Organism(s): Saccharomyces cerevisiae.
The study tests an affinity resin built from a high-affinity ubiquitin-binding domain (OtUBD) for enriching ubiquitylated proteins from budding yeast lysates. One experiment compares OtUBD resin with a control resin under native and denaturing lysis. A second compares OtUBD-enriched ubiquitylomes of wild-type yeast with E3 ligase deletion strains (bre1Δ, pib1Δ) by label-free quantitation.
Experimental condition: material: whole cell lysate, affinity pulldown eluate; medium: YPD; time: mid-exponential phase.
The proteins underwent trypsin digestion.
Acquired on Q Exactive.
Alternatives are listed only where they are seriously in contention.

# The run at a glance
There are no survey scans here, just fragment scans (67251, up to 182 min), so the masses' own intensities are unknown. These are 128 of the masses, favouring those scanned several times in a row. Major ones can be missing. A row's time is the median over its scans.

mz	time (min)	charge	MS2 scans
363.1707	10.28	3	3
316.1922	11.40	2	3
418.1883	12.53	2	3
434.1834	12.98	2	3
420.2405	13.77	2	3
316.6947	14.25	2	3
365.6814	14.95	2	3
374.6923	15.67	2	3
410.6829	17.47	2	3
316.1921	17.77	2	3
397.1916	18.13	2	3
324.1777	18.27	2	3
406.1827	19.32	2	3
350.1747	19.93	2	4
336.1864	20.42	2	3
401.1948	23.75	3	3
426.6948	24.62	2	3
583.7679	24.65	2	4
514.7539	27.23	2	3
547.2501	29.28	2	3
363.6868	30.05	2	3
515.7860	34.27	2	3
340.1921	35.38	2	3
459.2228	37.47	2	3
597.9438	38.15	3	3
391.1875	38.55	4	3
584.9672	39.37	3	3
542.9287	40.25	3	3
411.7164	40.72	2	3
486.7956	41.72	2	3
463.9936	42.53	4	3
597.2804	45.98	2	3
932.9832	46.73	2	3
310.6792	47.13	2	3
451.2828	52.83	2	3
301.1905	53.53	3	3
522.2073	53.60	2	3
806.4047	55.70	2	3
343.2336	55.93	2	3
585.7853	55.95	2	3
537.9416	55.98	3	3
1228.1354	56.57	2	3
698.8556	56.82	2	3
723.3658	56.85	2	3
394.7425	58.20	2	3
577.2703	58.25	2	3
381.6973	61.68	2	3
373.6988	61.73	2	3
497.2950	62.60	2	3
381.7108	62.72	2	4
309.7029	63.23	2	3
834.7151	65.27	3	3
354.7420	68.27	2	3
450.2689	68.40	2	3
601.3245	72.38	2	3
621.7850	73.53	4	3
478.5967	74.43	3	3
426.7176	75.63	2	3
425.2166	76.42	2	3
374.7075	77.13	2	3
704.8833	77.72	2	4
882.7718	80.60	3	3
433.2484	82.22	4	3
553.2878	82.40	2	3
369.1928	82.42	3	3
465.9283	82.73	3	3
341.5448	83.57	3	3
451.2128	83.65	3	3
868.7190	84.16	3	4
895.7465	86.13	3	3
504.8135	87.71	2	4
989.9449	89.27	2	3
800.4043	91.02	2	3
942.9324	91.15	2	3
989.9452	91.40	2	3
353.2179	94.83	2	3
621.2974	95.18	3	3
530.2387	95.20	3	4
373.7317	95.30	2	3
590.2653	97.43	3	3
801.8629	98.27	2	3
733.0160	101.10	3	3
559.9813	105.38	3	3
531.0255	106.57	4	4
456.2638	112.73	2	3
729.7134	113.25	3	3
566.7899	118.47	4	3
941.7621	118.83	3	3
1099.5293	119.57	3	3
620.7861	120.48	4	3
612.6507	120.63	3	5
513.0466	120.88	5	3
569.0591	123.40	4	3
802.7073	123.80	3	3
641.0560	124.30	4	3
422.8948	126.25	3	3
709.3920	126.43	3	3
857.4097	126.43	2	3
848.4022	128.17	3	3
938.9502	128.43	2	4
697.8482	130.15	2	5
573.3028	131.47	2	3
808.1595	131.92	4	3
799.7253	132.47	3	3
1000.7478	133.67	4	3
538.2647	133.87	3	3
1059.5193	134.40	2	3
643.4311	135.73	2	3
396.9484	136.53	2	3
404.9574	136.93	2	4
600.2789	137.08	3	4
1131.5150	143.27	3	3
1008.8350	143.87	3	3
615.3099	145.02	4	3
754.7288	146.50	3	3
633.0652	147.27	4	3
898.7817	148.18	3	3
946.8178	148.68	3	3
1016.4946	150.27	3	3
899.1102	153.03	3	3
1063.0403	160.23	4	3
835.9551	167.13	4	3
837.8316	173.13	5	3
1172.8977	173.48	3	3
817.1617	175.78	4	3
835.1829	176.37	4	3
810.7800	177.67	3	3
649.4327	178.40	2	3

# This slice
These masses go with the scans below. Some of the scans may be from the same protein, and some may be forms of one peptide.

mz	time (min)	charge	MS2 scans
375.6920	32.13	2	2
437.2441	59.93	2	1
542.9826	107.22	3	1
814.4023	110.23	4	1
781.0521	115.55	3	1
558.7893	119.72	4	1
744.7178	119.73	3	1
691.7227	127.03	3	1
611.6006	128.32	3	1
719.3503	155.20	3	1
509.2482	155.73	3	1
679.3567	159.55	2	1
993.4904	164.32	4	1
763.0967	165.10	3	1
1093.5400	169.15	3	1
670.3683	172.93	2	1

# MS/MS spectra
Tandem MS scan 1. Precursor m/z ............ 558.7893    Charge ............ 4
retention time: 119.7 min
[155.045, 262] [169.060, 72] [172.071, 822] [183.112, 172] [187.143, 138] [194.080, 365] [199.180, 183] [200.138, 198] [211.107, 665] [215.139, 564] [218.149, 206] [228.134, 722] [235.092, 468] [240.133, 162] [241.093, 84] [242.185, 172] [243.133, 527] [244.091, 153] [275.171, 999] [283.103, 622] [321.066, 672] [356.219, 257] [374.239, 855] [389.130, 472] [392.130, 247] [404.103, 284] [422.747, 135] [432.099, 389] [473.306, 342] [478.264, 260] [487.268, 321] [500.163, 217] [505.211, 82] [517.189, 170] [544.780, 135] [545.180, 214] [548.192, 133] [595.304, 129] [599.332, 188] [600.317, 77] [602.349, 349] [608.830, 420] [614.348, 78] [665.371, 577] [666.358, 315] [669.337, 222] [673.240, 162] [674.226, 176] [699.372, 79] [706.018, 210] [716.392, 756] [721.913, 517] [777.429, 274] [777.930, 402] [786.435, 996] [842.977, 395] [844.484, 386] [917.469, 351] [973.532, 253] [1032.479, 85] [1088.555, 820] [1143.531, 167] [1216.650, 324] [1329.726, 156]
Top hit: VQGNC[Methylthio]IEILKDEKNEVVGAK (prob. 99%)
From: Squalene epoxidase ERG1 (ERG1, P32476)
Assigned peaks: 275.171 is y3, 786.435 is y14^2+, 374.239 is y4, 172.071 is internal GN, 1088.555 is y10, 716.392 is y7, 228.134 is b2, 321.066 is internal GNC[Methylthio], 211.107 is b2-NH3, 665.371 is y12^2+, 215.139 is internal IE-CO, 243.133 is internal IE, 721.913 is y13^2+, 608.830 is y11^2+, 777.930 is y14-H2O^2+ iso1, 842.977 is y15^2+, 844.484 is y8, 917.469 is y16^2+, 602.349 is y6, 473.306 is y5, 1216.650 is y11, 487.268 is y9^2+, 777.429 is y14-H2O^2+, 478.264 is y9-H2O^2+, 356.219 is internal IEI, 973.532 is y9, 392.130 is internal C[Methylthio]IE, 218.149 is y2, 200.138 is a2, 242.185 is internal LK, 1329.726 is y12, 244.091 is internal NE, 544.780 is y10^2+, 422.747 is y8^2+, 548.192 is b5, 505.211 is internal C[Methylthio]IEI, 699.372 is y7-NH3, 600.317 is y11-NH3^2+

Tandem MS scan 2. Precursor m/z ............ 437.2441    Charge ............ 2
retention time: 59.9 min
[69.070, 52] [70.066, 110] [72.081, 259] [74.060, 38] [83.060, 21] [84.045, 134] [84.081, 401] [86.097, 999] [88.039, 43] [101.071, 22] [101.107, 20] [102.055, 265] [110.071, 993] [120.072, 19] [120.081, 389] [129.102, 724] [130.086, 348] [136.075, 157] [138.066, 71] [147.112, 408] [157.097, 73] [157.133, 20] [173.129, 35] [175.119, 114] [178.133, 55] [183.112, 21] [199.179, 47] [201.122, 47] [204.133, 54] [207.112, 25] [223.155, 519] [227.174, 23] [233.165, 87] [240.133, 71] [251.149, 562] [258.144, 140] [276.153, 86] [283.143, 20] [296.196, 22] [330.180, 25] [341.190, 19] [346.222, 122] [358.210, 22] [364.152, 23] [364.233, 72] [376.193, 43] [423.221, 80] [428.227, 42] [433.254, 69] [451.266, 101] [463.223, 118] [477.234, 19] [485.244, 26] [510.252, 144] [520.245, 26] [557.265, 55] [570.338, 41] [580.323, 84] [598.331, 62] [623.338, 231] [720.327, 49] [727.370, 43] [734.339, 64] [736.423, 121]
Top hit: HLISFEK (prob. 99%)
From: GDP-Man:Man(3)GlcNAc(2)-PP-Dol alpha-1,2-mannosyltransferase (ALG11, P53954)
Assigned peaks: 86.097 is immonium L/I, 110.071 is immonium H, 129.102 is y1-H2O, 251.149 is b2, 223.155 is a2, 147.112 is y1, 84.081 is immonium K-NH3, 120.081 is immonium F, 130.086 is y1-NH3, 102.055 is immonium E, 623.338 is y5, 510.252 is y4, 258.144 is y2-H2O, 84.045 is immonium E-H2O, 346.222 is b3-H2O, 736.423 is y6, 451.266 is b4, 276.153 is y2, 580.323 is b5-H2O, 423.221 is y3, 364.233 is b3, 433.254 is b4-H2O, 598.331 is b5, 199.179 is internal LI-CO, 201.122 is internal IS, 727.370 is b6, 570.338 is a5, 173.129 is internal IS-CO, 227.174 is internal LI, 183.112 is internal IS-H2O, 101.107 is immonium K, 477.234 is internal ISFE

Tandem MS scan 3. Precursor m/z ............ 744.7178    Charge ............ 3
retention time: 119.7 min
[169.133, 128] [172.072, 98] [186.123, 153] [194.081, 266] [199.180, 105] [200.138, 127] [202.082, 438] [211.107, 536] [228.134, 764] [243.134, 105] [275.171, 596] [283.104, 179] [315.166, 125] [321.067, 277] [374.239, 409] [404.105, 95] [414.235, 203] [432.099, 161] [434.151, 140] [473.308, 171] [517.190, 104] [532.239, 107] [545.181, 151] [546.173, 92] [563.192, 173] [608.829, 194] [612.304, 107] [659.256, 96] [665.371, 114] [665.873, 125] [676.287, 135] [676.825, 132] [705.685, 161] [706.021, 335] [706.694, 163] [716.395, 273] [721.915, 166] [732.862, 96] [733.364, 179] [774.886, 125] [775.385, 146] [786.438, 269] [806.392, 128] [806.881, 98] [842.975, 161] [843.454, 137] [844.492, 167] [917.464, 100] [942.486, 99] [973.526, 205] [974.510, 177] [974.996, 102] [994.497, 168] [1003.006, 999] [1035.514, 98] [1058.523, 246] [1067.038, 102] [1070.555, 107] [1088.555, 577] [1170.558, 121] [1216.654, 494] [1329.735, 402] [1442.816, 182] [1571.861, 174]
Same neutral mass as scan 1, in a different charge state and at about the same time. The peaks in common include scan 1's y10, y11, y11^2+, y12, y12^2+, y13^2+, y14^2+ and y15^2+.
Top hit: VQGNC[Methylthio]IEILKDEKNEVVGAK (prob. 99%)
From: Squalene epoxidase ERG1 (ERG1, P32476)
Assigned peaks: 1003.006 is y18^2+, 228.134 is b2, 275.171 is y3, 1088.555 is y10, 211.107 is b2-NH3, 1216.654 is y11, 374.239 is y4, 1329.735 is y12, 321.067 is internal GNC[Methylthio], 716.395 is y7, 786.438 is y14^2+, 1058.523 is y19-NH3^2+, 973.526 is y9, 414.235 is y8-NH3^2+, 608.829 is y11^2+, 1442.816 is y13, 1571.861 is y14, 473.308 is y5, 994.497 is y18-NH3^2+, 844.492 is y8, 721.915 is y13^2+, 842.975 is y15^2+, 434.151 is internal GNC[Methylthio]I, 200.138 is a2, 665.873 is y12^2+ iso1, 665.371 is y12^2+, 1070.555 is y10-H2O, 243.134 is internal IE, 1067.038 is y19^2+, 172.072 is internal GN

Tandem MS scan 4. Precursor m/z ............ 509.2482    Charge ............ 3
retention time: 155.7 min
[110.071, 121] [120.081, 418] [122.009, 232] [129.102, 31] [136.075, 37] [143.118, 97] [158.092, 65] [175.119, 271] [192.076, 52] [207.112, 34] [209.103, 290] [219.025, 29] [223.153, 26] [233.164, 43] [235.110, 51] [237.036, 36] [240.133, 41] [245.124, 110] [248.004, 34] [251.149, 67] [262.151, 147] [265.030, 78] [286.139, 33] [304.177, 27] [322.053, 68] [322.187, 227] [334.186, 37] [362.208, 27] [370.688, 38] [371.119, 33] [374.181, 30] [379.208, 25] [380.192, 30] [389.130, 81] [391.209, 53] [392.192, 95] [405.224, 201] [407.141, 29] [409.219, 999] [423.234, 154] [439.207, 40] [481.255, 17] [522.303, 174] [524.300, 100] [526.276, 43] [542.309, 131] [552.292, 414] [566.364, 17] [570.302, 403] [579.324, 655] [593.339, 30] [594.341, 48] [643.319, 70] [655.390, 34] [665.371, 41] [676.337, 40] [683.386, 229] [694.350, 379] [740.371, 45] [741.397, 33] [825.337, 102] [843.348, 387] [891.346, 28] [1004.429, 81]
Top hit: AHLTFIC[Methylthio]DGIFSR (prob. 99%)
From: Squalene epoxidase ERG1 (ERG1, P32476)
Assigned peaks: 409.219 is y3, 579.324 is y5, 120.081 is immonium F, 552.292 is b5-H2O, 570.302 is b5, 843.348 is y7, 694.350 is y6, 209.103 is b2, 175.119 is y1, 683.386 is b6, 322.187 is b3, 405.224 is b4-H2O, 522.303 is y4, 423.234 is b4, 262.151 is y2, 542.309 is a5, 110.071 is immonium H, 245.124 is y2-NH3, 825.337 is y7-H2O, 392.192 is y3-NH3, 1004.429 is b9, 265.030 is internal C[Methylthio]D, 322.053 is internal C[Methylthio]DG, 251.149 is internal HL, 158.092 is y1-NH3, 391.209 is y3-H2O, 665.371 is b6-H2O, 676.337 is y6-H2O, 237.036 is internal C[Methylthio]D-CO, 655.390 is a6, 286.139 is internal DGI, 304.177 is b3-H2O, 362.208 is internal LTF, 223.153 is internal HL-CO

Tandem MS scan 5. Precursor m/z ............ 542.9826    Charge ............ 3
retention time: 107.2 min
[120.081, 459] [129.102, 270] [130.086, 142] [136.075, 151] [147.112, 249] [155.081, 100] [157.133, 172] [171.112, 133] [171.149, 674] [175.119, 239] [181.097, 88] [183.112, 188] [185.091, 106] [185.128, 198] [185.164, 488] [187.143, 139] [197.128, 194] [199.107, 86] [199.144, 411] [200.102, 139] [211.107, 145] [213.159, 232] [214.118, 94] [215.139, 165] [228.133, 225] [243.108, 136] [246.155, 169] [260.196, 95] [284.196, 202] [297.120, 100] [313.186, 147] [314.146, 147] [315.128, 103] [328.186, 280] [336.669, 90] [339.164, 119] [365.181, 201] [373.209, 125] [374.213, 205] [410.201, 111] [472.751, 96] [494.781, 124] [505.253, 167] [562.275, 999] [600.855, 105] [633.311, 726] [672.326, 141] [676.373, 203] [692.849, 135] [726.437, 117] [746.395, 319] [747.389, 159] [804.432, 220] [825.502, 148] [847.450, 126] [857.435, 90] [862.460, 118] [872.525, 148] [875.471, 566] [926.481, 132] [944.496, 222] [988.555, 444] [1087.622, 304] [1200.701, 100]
Top hit: LNQAIVLAQFRPEK (prob. 99%)
From: GDP-Man:Man(3)GlcNAc(2)-PP-Dol alpha-1,2-mannosyltransferase (ALG11, P53954)
Assigned peaks: 875.471 is y7, 120.081 is immonium F, 988.555 is y8, 1087.622 is y9, 129.102 is y1-H2O, 147.112 is y1, 228.133 is b2, 804.432 is y6, 676.373 is y5, 284.196 is internal AIV, 313.186 is internal QAI, 314.146 is internal NQA, 211.107 is b2-NH3, 130.086 is y1-NH3, 373.209 is y3, 494.781 is y8^2+, 339.164 is b3-NH3, 410.201 is b4-NH3, 600.855 is y10^2+, 1200.701 is y10

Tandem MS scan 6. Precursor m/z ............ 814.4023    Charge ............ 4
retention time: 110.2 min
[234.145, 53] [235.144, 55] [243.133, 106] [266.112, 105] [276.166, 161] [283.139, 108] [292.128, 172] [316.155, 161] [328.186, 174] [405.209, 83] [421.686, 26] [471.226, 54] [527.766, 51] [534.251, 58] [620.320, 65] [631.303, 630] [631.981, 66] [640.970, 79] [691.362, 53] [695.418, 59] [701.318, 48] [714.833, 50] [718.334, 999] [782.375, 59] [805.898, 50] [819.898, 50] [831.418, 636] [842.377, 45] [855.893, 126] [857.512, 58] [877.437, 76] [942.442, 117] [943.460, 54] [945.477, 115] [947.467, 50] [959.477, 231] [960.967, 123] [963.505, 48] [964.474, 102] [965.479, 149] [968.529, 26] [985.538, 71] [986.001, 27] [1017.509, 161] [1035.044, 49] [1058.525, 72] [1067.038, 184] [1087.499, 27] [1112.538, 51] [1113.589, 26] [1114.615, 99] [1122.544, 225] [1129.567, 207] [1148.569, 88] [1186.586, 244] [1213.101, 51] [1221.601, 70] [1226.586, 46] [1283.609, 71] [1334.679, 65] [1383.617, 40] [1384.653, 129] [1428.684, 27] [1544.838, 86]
Top hit: NPAPMHGHVILGSDHM[Oxidation]PILVYQISPEETR (prob. 90%)
From: Squalene epoxidase ERG1 (ERG1, P32476)
Assigned peaks: 718.334 is y6, 831.418 is y7, 631.303 is y5, 959.477 is y8, 1122.544 is y9, 1067.038 is b20^2+, 292.128 is internal YQ, 276.166 is y2, 1017.509 is b19^2+, 316.155 is y5^2+, 855.893 is b16^2+, 960.967 is b18^2+, 942.442 is y8-NH3, 283.139 is b3, 266.112 is b3-NH3, 1148.569 is b21^2+, 1544.838 is y13, 405.209 is y3, 640.970 is b18^3+, 1058.525 is b20-NH3^2+, 1221.601 is y10, 1334.679 is y11, 782.375 is b15^2+, 534.251 is y4, 471.226 is b9^2+, 527.766 is b10^2+, 842.377 is b8, 421.686 is b8^2+

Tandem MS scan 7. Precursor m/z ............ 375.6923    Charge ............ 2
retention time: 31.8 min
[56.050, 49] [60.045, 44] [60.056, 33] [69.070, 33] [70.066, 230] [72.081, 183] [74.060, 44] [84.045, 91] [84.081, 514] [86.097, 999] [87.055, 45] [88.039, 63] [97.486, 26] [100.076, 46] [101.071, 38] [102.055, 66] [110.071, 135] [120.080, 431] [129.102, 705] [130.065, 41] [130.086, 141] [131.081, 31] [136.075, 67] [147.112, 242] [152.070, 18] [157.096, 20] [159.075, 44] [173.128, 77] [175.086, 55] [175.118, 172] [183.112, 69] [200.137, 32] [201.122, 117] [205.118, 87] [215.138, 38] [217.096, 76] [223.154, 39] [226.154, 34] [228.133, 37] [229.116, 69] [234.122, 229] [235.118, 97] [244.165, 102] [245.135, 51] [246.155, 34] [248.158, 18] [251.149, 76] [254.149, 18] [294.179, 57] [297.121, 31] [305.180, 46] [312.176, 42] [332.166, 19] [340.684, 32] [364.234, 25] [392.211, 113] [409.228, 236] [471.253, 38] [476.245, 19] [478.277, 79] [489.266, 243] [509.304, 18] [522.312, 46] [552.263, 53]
Top hit: NFPSGTK (prob. 98%)
From: Homoserine kinase (THR1, P17423)
Assigned peaks: 129.102 is y1-H2O, 84.081 is immonium K-NH3, 120.080 is immonium F, 489.266 is y5, 147.112 is y1, 70.066 is immonium P, 234.122 is a2, 130.086 is y1-NH3, 392.211 is y4, 245.135 is y5^2+, 305.180 is y3, 87.055 is a1, 74.060 is immonium T, 60.045 is immonium S, 471.253 is y5-H2O, 248.158 is y2

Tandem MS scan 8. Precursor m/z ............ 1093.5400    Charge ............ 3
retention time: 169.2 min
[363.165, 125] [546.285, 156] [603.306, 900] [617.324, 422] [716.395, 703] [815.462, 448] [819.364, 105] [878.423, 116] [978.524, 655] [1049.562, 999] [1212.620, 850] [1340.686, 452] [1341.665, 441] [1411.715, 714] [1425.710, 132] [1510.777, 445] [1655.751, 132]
Top hit: LSPYGVFNSMSGGAETGIVAQYAYVLGELER (prob. 90%)
From: NADPH dehydrogenase 2 (OYE2, Q03558)
Assigned peaks: 1049.562 is y9, 603.306 is y5, 1212.620 is y10, 1411.715 is y12, 716.395 is y6, 978.524 is y8, 1340.686 is y11, 815.462 is y7, 1510.777 is y13, 617.324 is b6, 546.285 is y4, 1655.751 is b17, 363.165 is internal AQY

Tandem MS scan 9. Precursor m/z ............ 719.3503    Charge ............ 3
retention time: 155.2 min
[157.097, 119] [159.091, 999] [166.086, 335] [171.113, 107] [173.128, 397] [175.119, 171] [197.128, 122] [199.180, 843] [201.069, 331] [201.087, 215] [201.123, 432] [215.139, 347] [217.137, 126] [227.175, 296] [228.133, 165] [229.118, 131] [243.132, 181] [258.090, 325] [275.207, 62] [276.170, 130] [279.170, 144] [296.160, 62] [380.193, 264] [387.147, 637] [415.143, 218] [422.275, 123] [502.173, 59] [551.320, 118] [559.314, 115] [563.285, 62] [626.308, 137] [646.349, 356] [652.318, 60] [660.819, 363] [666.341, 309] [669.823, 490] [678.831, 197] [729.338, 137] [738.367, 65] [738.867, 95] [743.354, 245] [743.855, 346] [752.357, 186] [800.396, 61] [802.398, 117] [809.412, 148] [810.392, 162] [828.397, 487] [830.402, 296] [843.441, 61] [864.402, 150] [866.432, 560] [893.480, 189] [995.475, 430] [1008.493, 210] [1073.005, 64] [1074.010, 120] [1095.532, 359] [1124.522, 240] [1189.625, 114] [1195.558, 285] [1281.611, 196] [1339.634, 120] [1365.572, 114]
Top hit: ELHPDHVPTVGSSFVGMSLF (prob. 99%)
From: Squalene epoxidase ERG1 (ERG1, P32476)
Assigned peaks: 669.823 is b13-H2O^2+, 828.397 is b7, 215.139 is a2, 743.855 is b14-H2O^2+ iso1, 166.086 is y1, 830.402 is b16^2+, 380.193 is b3, 743.354 is b14-H2O^2+, 1008.493 is b9-H2O, 678.831 is b13^2+, 752.357 is b14^2+, 243.132 is b2, 810.392 is b7-H2O, 279.170 is y2, 729.338 is b6, 626.308 is b12-H2O^2+, 563.285 is b10^2+, 800.396 is y7

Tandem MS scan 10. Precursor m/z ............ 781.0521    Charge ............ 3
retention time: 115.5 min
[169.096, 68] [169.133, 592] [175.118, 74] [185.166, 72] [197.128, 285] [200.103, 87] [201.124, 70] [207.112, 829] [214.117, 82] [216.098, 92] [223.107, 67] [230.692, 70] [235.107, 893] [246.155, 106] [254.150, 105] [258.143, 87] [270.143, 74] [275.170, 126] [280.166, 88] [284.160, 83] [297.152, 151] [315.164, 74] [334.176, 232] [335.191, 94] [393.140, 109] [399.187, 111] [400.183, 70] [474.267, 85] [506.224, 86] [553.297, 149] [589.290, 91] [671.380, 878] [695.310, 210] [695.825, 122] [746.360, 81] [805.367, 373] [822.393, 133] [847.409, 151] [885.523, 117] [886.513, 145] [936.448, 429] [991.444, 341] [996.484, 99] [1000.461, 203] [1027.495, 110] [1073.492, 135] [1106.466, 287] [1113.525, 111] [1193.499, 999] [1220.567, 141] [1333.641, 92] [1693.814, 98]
Top hit: YAVNTVTTTGIFHNGPDFASTK (prob. 99%)
From: Polyphosphoinositide phosphatase (FIG4, P42837)
Assigned peaks: 235.107 is b2, 207.112 is a2, 936.448 is y9, 805.367 is y8-NH3, 334.176 is b3, 297.152 is internal VNT-H2O, 847.409 is y16^2+, 553.297 is y5, 1220.567 is y11, 1073.492 is y10, 822.393 is y8, 1693.814 is y16, 335.191 is y3, 1333.641 is y12, 746.360 is y14^2+, 315.164 is internal VNT

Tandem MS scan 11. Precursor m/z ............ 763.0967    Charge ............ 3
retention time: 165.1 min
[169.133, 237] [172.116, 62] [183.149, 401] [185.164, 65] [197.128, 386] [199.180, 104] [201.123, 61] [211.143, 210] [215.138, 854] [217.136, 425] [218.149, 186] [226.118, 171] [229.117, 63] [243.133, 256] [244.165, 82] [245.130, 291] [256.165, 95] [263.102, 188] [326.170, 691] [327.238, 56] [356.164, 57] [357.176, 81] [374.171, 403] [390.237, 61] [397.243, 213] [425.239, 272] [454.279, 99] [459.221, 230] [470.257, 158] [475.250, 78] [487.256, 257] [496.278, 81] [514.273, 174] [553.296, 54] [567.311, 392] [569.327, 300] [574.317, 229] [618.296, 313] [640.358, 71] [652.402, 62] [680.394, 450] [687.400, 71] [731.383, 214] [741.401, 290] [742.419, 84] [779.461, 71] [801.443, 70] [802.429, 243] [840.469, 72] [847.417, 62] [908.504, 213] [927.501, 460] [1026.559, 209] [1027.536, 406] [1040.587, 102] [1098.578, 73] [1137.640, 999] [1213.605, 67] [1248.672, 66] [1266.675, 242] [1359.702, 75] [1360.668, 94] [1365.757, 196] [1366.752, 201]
Top hit: EIPLDVAALVEPLSVTWHAVK (prob. 98%)
From: (R,R)-butanediol dehydrogenase (BDH1, P39714)
Assigned peaks: 1137.640 is y10, 215.138 is a2, 326.170 is internal PLD, 927.501 is y8, 567.311 is internal PLDVAA, 569.327 is y10^2+, 741.401 is y6, 425.239 is internal PLDV, 243.133 is b2, 1266.675 is y11, 397.243 is internal PLSV, 1366.752 is y12 iso1, 1365.757 is y12, 1040.587 is y9, 454.279 is y4, 256.165 is internal AAL, 357.176 is internal DVAA, 496.278 is internal PLDVA, 840.469 is y7, 640.358 is y5, 1248.672 is y11-H2O

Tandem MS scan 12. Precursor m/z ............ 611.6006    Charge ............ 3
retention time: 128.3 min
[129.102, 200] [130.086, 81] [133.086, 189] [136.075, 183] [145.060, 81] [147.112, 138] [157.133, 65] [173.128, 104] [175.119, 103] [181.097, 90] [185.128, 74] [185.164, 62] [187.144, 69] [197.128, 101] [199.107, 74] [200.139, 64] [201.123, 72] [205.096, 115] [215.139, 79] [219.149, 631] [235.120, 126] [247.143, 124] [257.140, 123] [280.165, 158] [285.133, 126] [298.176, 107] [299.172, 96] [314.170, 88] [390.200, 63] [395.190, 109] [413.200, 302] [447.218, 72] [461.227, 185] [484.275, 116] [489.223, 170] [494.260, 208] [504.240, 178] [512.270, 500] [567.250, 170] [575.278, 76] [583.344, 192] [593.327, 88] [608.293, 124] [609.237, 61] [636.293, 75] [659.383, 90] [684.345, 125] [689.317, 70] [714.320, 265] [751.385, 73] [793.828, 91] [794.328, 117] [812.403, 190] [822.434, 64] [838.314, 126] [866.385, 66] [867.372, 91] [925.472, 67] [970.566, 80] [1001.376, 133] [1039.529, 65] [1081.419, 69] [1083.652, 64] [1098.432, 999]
Top hit: VFGFFHPYC[Methylthio]NAGGGGEK (prob. 99%)
From: GDP-Man:Man(3)GlcNAc(2)-PP-Dol alpha-1,2-mannosyltransferase (ALG11, P53954)
Assigned peaks: 1098.432 is y11, 219.149 is a2, 129.102 is y1-H2O, 136.075 is immonium Y, 504.240 is y6, 489.223 is internal GFFH, 147.112 is y1, 1001.376 is y10, 838.314 is y9, 247.143 is b2, 794.328 is y15^2+ iso1, 793.828 is y15^2+, 130.086 is y1-NH3, 575.278 is y7, 447.218 is y5, 689.317 is y8, 390.200 is y4, 609.237 is y12-H2O^2+
Another precursor seems to contribute: LANIQSFFQR [z=2] - 175.119 is y1, 185.128 is b2, 299.172 is b3, 684.345 is y5, 812.403 is y6, 1039.529 is y8

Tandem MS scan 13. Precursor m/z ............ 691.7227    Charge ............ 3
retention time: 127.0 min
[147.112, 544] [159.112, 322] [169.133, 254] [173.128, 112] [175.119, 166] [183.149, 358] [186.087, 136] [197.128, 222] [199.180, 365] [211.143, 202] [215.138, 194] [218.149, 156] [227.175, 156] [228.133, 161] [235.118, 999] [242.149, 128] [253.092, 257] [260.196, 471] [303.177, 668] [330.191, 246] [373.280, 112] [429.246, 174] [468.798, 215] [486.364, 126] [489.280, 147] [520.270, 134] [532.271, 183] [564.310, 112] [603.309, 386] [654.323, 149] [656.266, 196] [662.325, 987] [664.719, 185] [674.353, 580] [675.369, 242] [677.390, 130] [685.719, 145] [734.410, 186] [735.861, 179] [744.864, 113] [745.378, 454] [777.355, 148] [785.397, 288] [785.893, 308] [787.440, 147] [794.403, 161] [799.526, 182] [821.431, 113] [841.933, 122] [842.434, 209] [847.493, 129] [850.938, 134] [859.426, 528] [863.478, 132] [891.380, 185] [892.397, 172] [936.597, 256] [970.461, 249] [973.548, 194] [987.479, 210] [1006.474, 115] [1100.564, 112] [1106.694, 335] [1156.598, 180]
Top hit: HPLTGGGM[Oxidation]TVGLHDVVLLIK (prob. 99%)
From: Squalene epoxidase ERG1 (ERG1, P32476)
Assigned peaks: 235.118 is b2, 147.112 is y1, 260.196 is y2, 1106.694 is y10, 785.893 is b16-H2O^2+ iso1, 785.397 is b16-H2O^2+, 330.191 is b3-H2O, 468.798 is y8^2+, 842.434 is b17-H2O^2+ iso1, 799.526 is y7, 735.861 is b15-H2O^2+, 794.403 is b16^2+, 685.719 is p-H2O^3+, 850.938 is b17^2+, 863.478 is y17^2+, 486.364 is y4, 841.933 is b17-H2O^2+, 1006.474 is b11-H2O, 744.864 is b15^2+, 373.280 is y3

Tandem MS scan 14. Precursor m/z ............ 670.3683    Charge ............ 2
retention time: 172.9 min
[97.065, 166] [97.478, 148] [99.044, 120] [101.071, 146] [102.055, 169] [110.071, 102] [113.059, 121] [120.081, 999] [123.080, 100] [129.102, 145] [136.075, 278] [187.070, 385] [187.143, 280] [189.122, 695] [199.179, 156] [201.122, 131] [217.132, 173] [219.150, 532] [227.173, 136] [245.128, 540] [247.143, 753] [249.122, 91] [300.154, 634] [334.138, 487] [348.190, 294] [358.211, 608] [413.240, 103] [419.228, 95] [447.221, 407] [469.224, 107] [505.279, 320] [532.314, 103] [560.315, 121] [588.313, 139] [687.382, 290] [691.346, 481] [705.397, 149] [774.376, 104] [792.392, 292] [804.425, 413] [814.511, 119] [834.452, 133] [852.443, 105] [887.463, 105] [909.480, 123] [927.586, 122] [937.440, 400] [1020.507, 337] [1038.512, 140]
Top hit: VFTPFLFGELIG (prob. 99%)
From: Squalene epoxidase ERG1 (ERG1, P32476)
Assigned peaks: 120.081 is immonium F, 247.143 is b2, 189.122 is y2, 300.154 is internal GEL, 358.211 is internal PFL, 219.150 is a2, 334.138 is internal FGE, 447.221 is internal LFGE, 1020.507 is b9-H2O, 505.279 is internal PFLF, 348.190 is b3, 687.382 is b6-H2O, 102.055 is immonium E, 705.397 is b6, 1038.512 is b9, 834.452 is b7-H2O, 909.480 is b8, 413.240 is y4-H2O

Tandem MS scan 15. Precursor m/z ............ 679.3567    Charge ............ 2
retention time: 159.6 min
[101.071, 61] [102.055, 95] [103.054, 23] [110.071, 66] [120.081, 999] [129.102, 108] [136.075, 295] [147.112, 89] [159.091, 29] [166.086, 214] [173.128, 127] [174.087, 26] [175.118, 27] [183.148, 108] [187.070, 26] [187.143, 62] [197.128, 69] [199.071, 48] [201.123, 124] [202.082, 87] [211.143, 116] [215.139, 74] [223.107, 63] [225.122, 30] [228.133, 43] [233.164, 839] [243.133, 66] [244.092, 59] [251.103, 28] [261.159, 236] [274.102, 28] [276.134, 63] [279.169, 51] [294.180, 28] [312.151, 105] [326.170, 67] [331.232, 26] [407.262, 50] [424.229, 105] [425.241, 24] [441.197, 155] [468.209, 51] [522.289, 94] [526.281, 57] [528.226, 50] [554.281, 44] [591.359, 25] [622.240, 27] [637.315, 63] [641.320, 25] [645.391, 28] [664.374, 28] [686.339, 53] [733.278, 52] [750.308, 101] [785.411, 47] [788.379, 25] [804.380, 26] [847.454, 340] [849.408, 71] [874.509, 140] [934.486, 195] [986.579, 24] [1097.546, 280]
Top hit: FIYSPLDDLFK (prob. 99%)
From: Vacuolar cation-transporting ATPase YPK9 (YPK9, Q12697)
Assigned peaks: 120.081 is immonium F, 233.164 is a2, 847.454 is y7, 136.075 is immonium Y, 1097.546 is y9, 261.159 is b2, 934.486 is y8, 441.197 is internal PLDD, 211.143 is internal PL, 183.148 is internal PL-CO, 129.102 is y1-H2O, 522.289 is y4, 147.112 is y1, 326.170 is internal PLD, 223.107 is internal YS-CO, 637.315 is y5, 407.262 is y3, 554.281 is internal PLDDL, 294.180 is y2, 251.103 is internal YS

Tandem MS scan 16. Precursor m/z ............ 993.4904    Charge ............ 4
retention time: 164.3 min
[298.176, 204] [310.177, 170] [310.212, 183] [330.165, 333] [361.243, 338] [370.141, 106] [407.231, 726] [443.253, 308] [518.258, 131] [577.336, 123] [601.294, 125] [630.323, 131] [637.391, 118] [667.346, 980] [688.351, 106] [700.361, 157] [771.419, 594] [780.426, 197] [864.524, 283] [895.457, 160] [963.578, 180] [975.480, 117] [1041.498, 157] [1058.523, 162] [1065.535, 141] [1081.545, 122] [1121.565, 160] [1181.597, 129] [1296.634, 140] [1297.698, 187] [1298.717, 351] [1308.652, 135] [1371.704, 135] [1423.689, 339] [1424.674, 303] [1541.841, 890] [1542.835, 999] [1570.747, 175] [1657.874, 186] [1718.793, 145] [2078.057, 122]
Top hit: SLGMIQSINNIEAYPVTGYTVFFN[Deamidated]GEQVDIPYPYK isolated at M+2 (prob. 90%)
From: Squalene epoxidase ERG1 (ERG1, P32476)
Assigned peaks: 667.346 is y5, 407.231 is y3, 1423.689 is y12, 298.176 is internal PVT, 780.426 is y6, 1570.747 is y13, 310.177 is y2, 1058.523 is b10, 895.457 is y7, 1041.498 is b10-NH3, 1371.704 is b13, 1308.652 is y11, 630.323 is b6

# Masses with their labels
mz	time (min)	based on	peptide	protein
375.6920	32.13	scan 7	NFPSGTK	THR1
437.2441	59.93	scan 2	HLISFEK	ALG11
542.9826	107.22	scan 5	LNQAIVLAQFRPEK	ALG11
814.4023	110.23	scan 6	NPAPMHGHVILGSDHM[Oxidation]PILVYQISPEETR	ERG1
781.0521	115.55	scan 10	YAVNTVTTTGIFHNGPDFASTK	FIG4
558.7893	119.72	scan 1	VQGNC[Methylthio]IEILKDEKNEVVGAK	ERG1
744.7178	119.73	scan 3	VQGNC[Methylthio]IEILKDEKNEVVGAK	ERG1
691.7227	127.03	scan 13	HPLTGGGM[Oxidation]TVGLHDVVLLIK	ERG1
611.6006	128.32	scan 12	VFGFFHPYC[Methylthio]NAGGGGEK	ALG11
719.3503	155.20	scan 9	ELHPDHVPTVGSSFVGMSLF	ERG1
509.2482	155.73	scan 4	AHLTFIC[Methylthio]DGIFSR	ERG1
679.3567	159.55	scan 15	FIYSPLDDLFK	YPK9
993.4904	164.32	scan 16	SLGMIQSINNIEAYPVTGYTVFFN[Deamidated]GEQVDIPYPYK isolated at M+2	ERG1
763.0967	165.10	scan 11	EIPLDVAALVEPLSVTWHAVK	BDH1
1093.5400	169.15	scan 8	LSPYGVFNSMSGGAETGIVAQYAYVLGELER	OYE2
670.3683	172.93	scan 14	VFTPFLFGELIG	ERG1

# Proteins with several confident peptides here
- Scans 1, 3, 4, 6, 9, 13, 14 and 16: 7 peptides of Squalene epoxidase ERG1 (ERG1, P32476). These scans cover residues 72-106, 170-189, 202-214, 218-237, 241-269, 341-360 and 485-496 of its 496 residues.
- Scans 2, 5 and 12: 3 peptides of GDP-Man:Man(3)GlcNAc(2)-PP-Dol alpha-1,2-mannosyltransferase (ALG11, P53954). These scans cover residues 73-89, 306-319 and 375-381 of its 548 residues.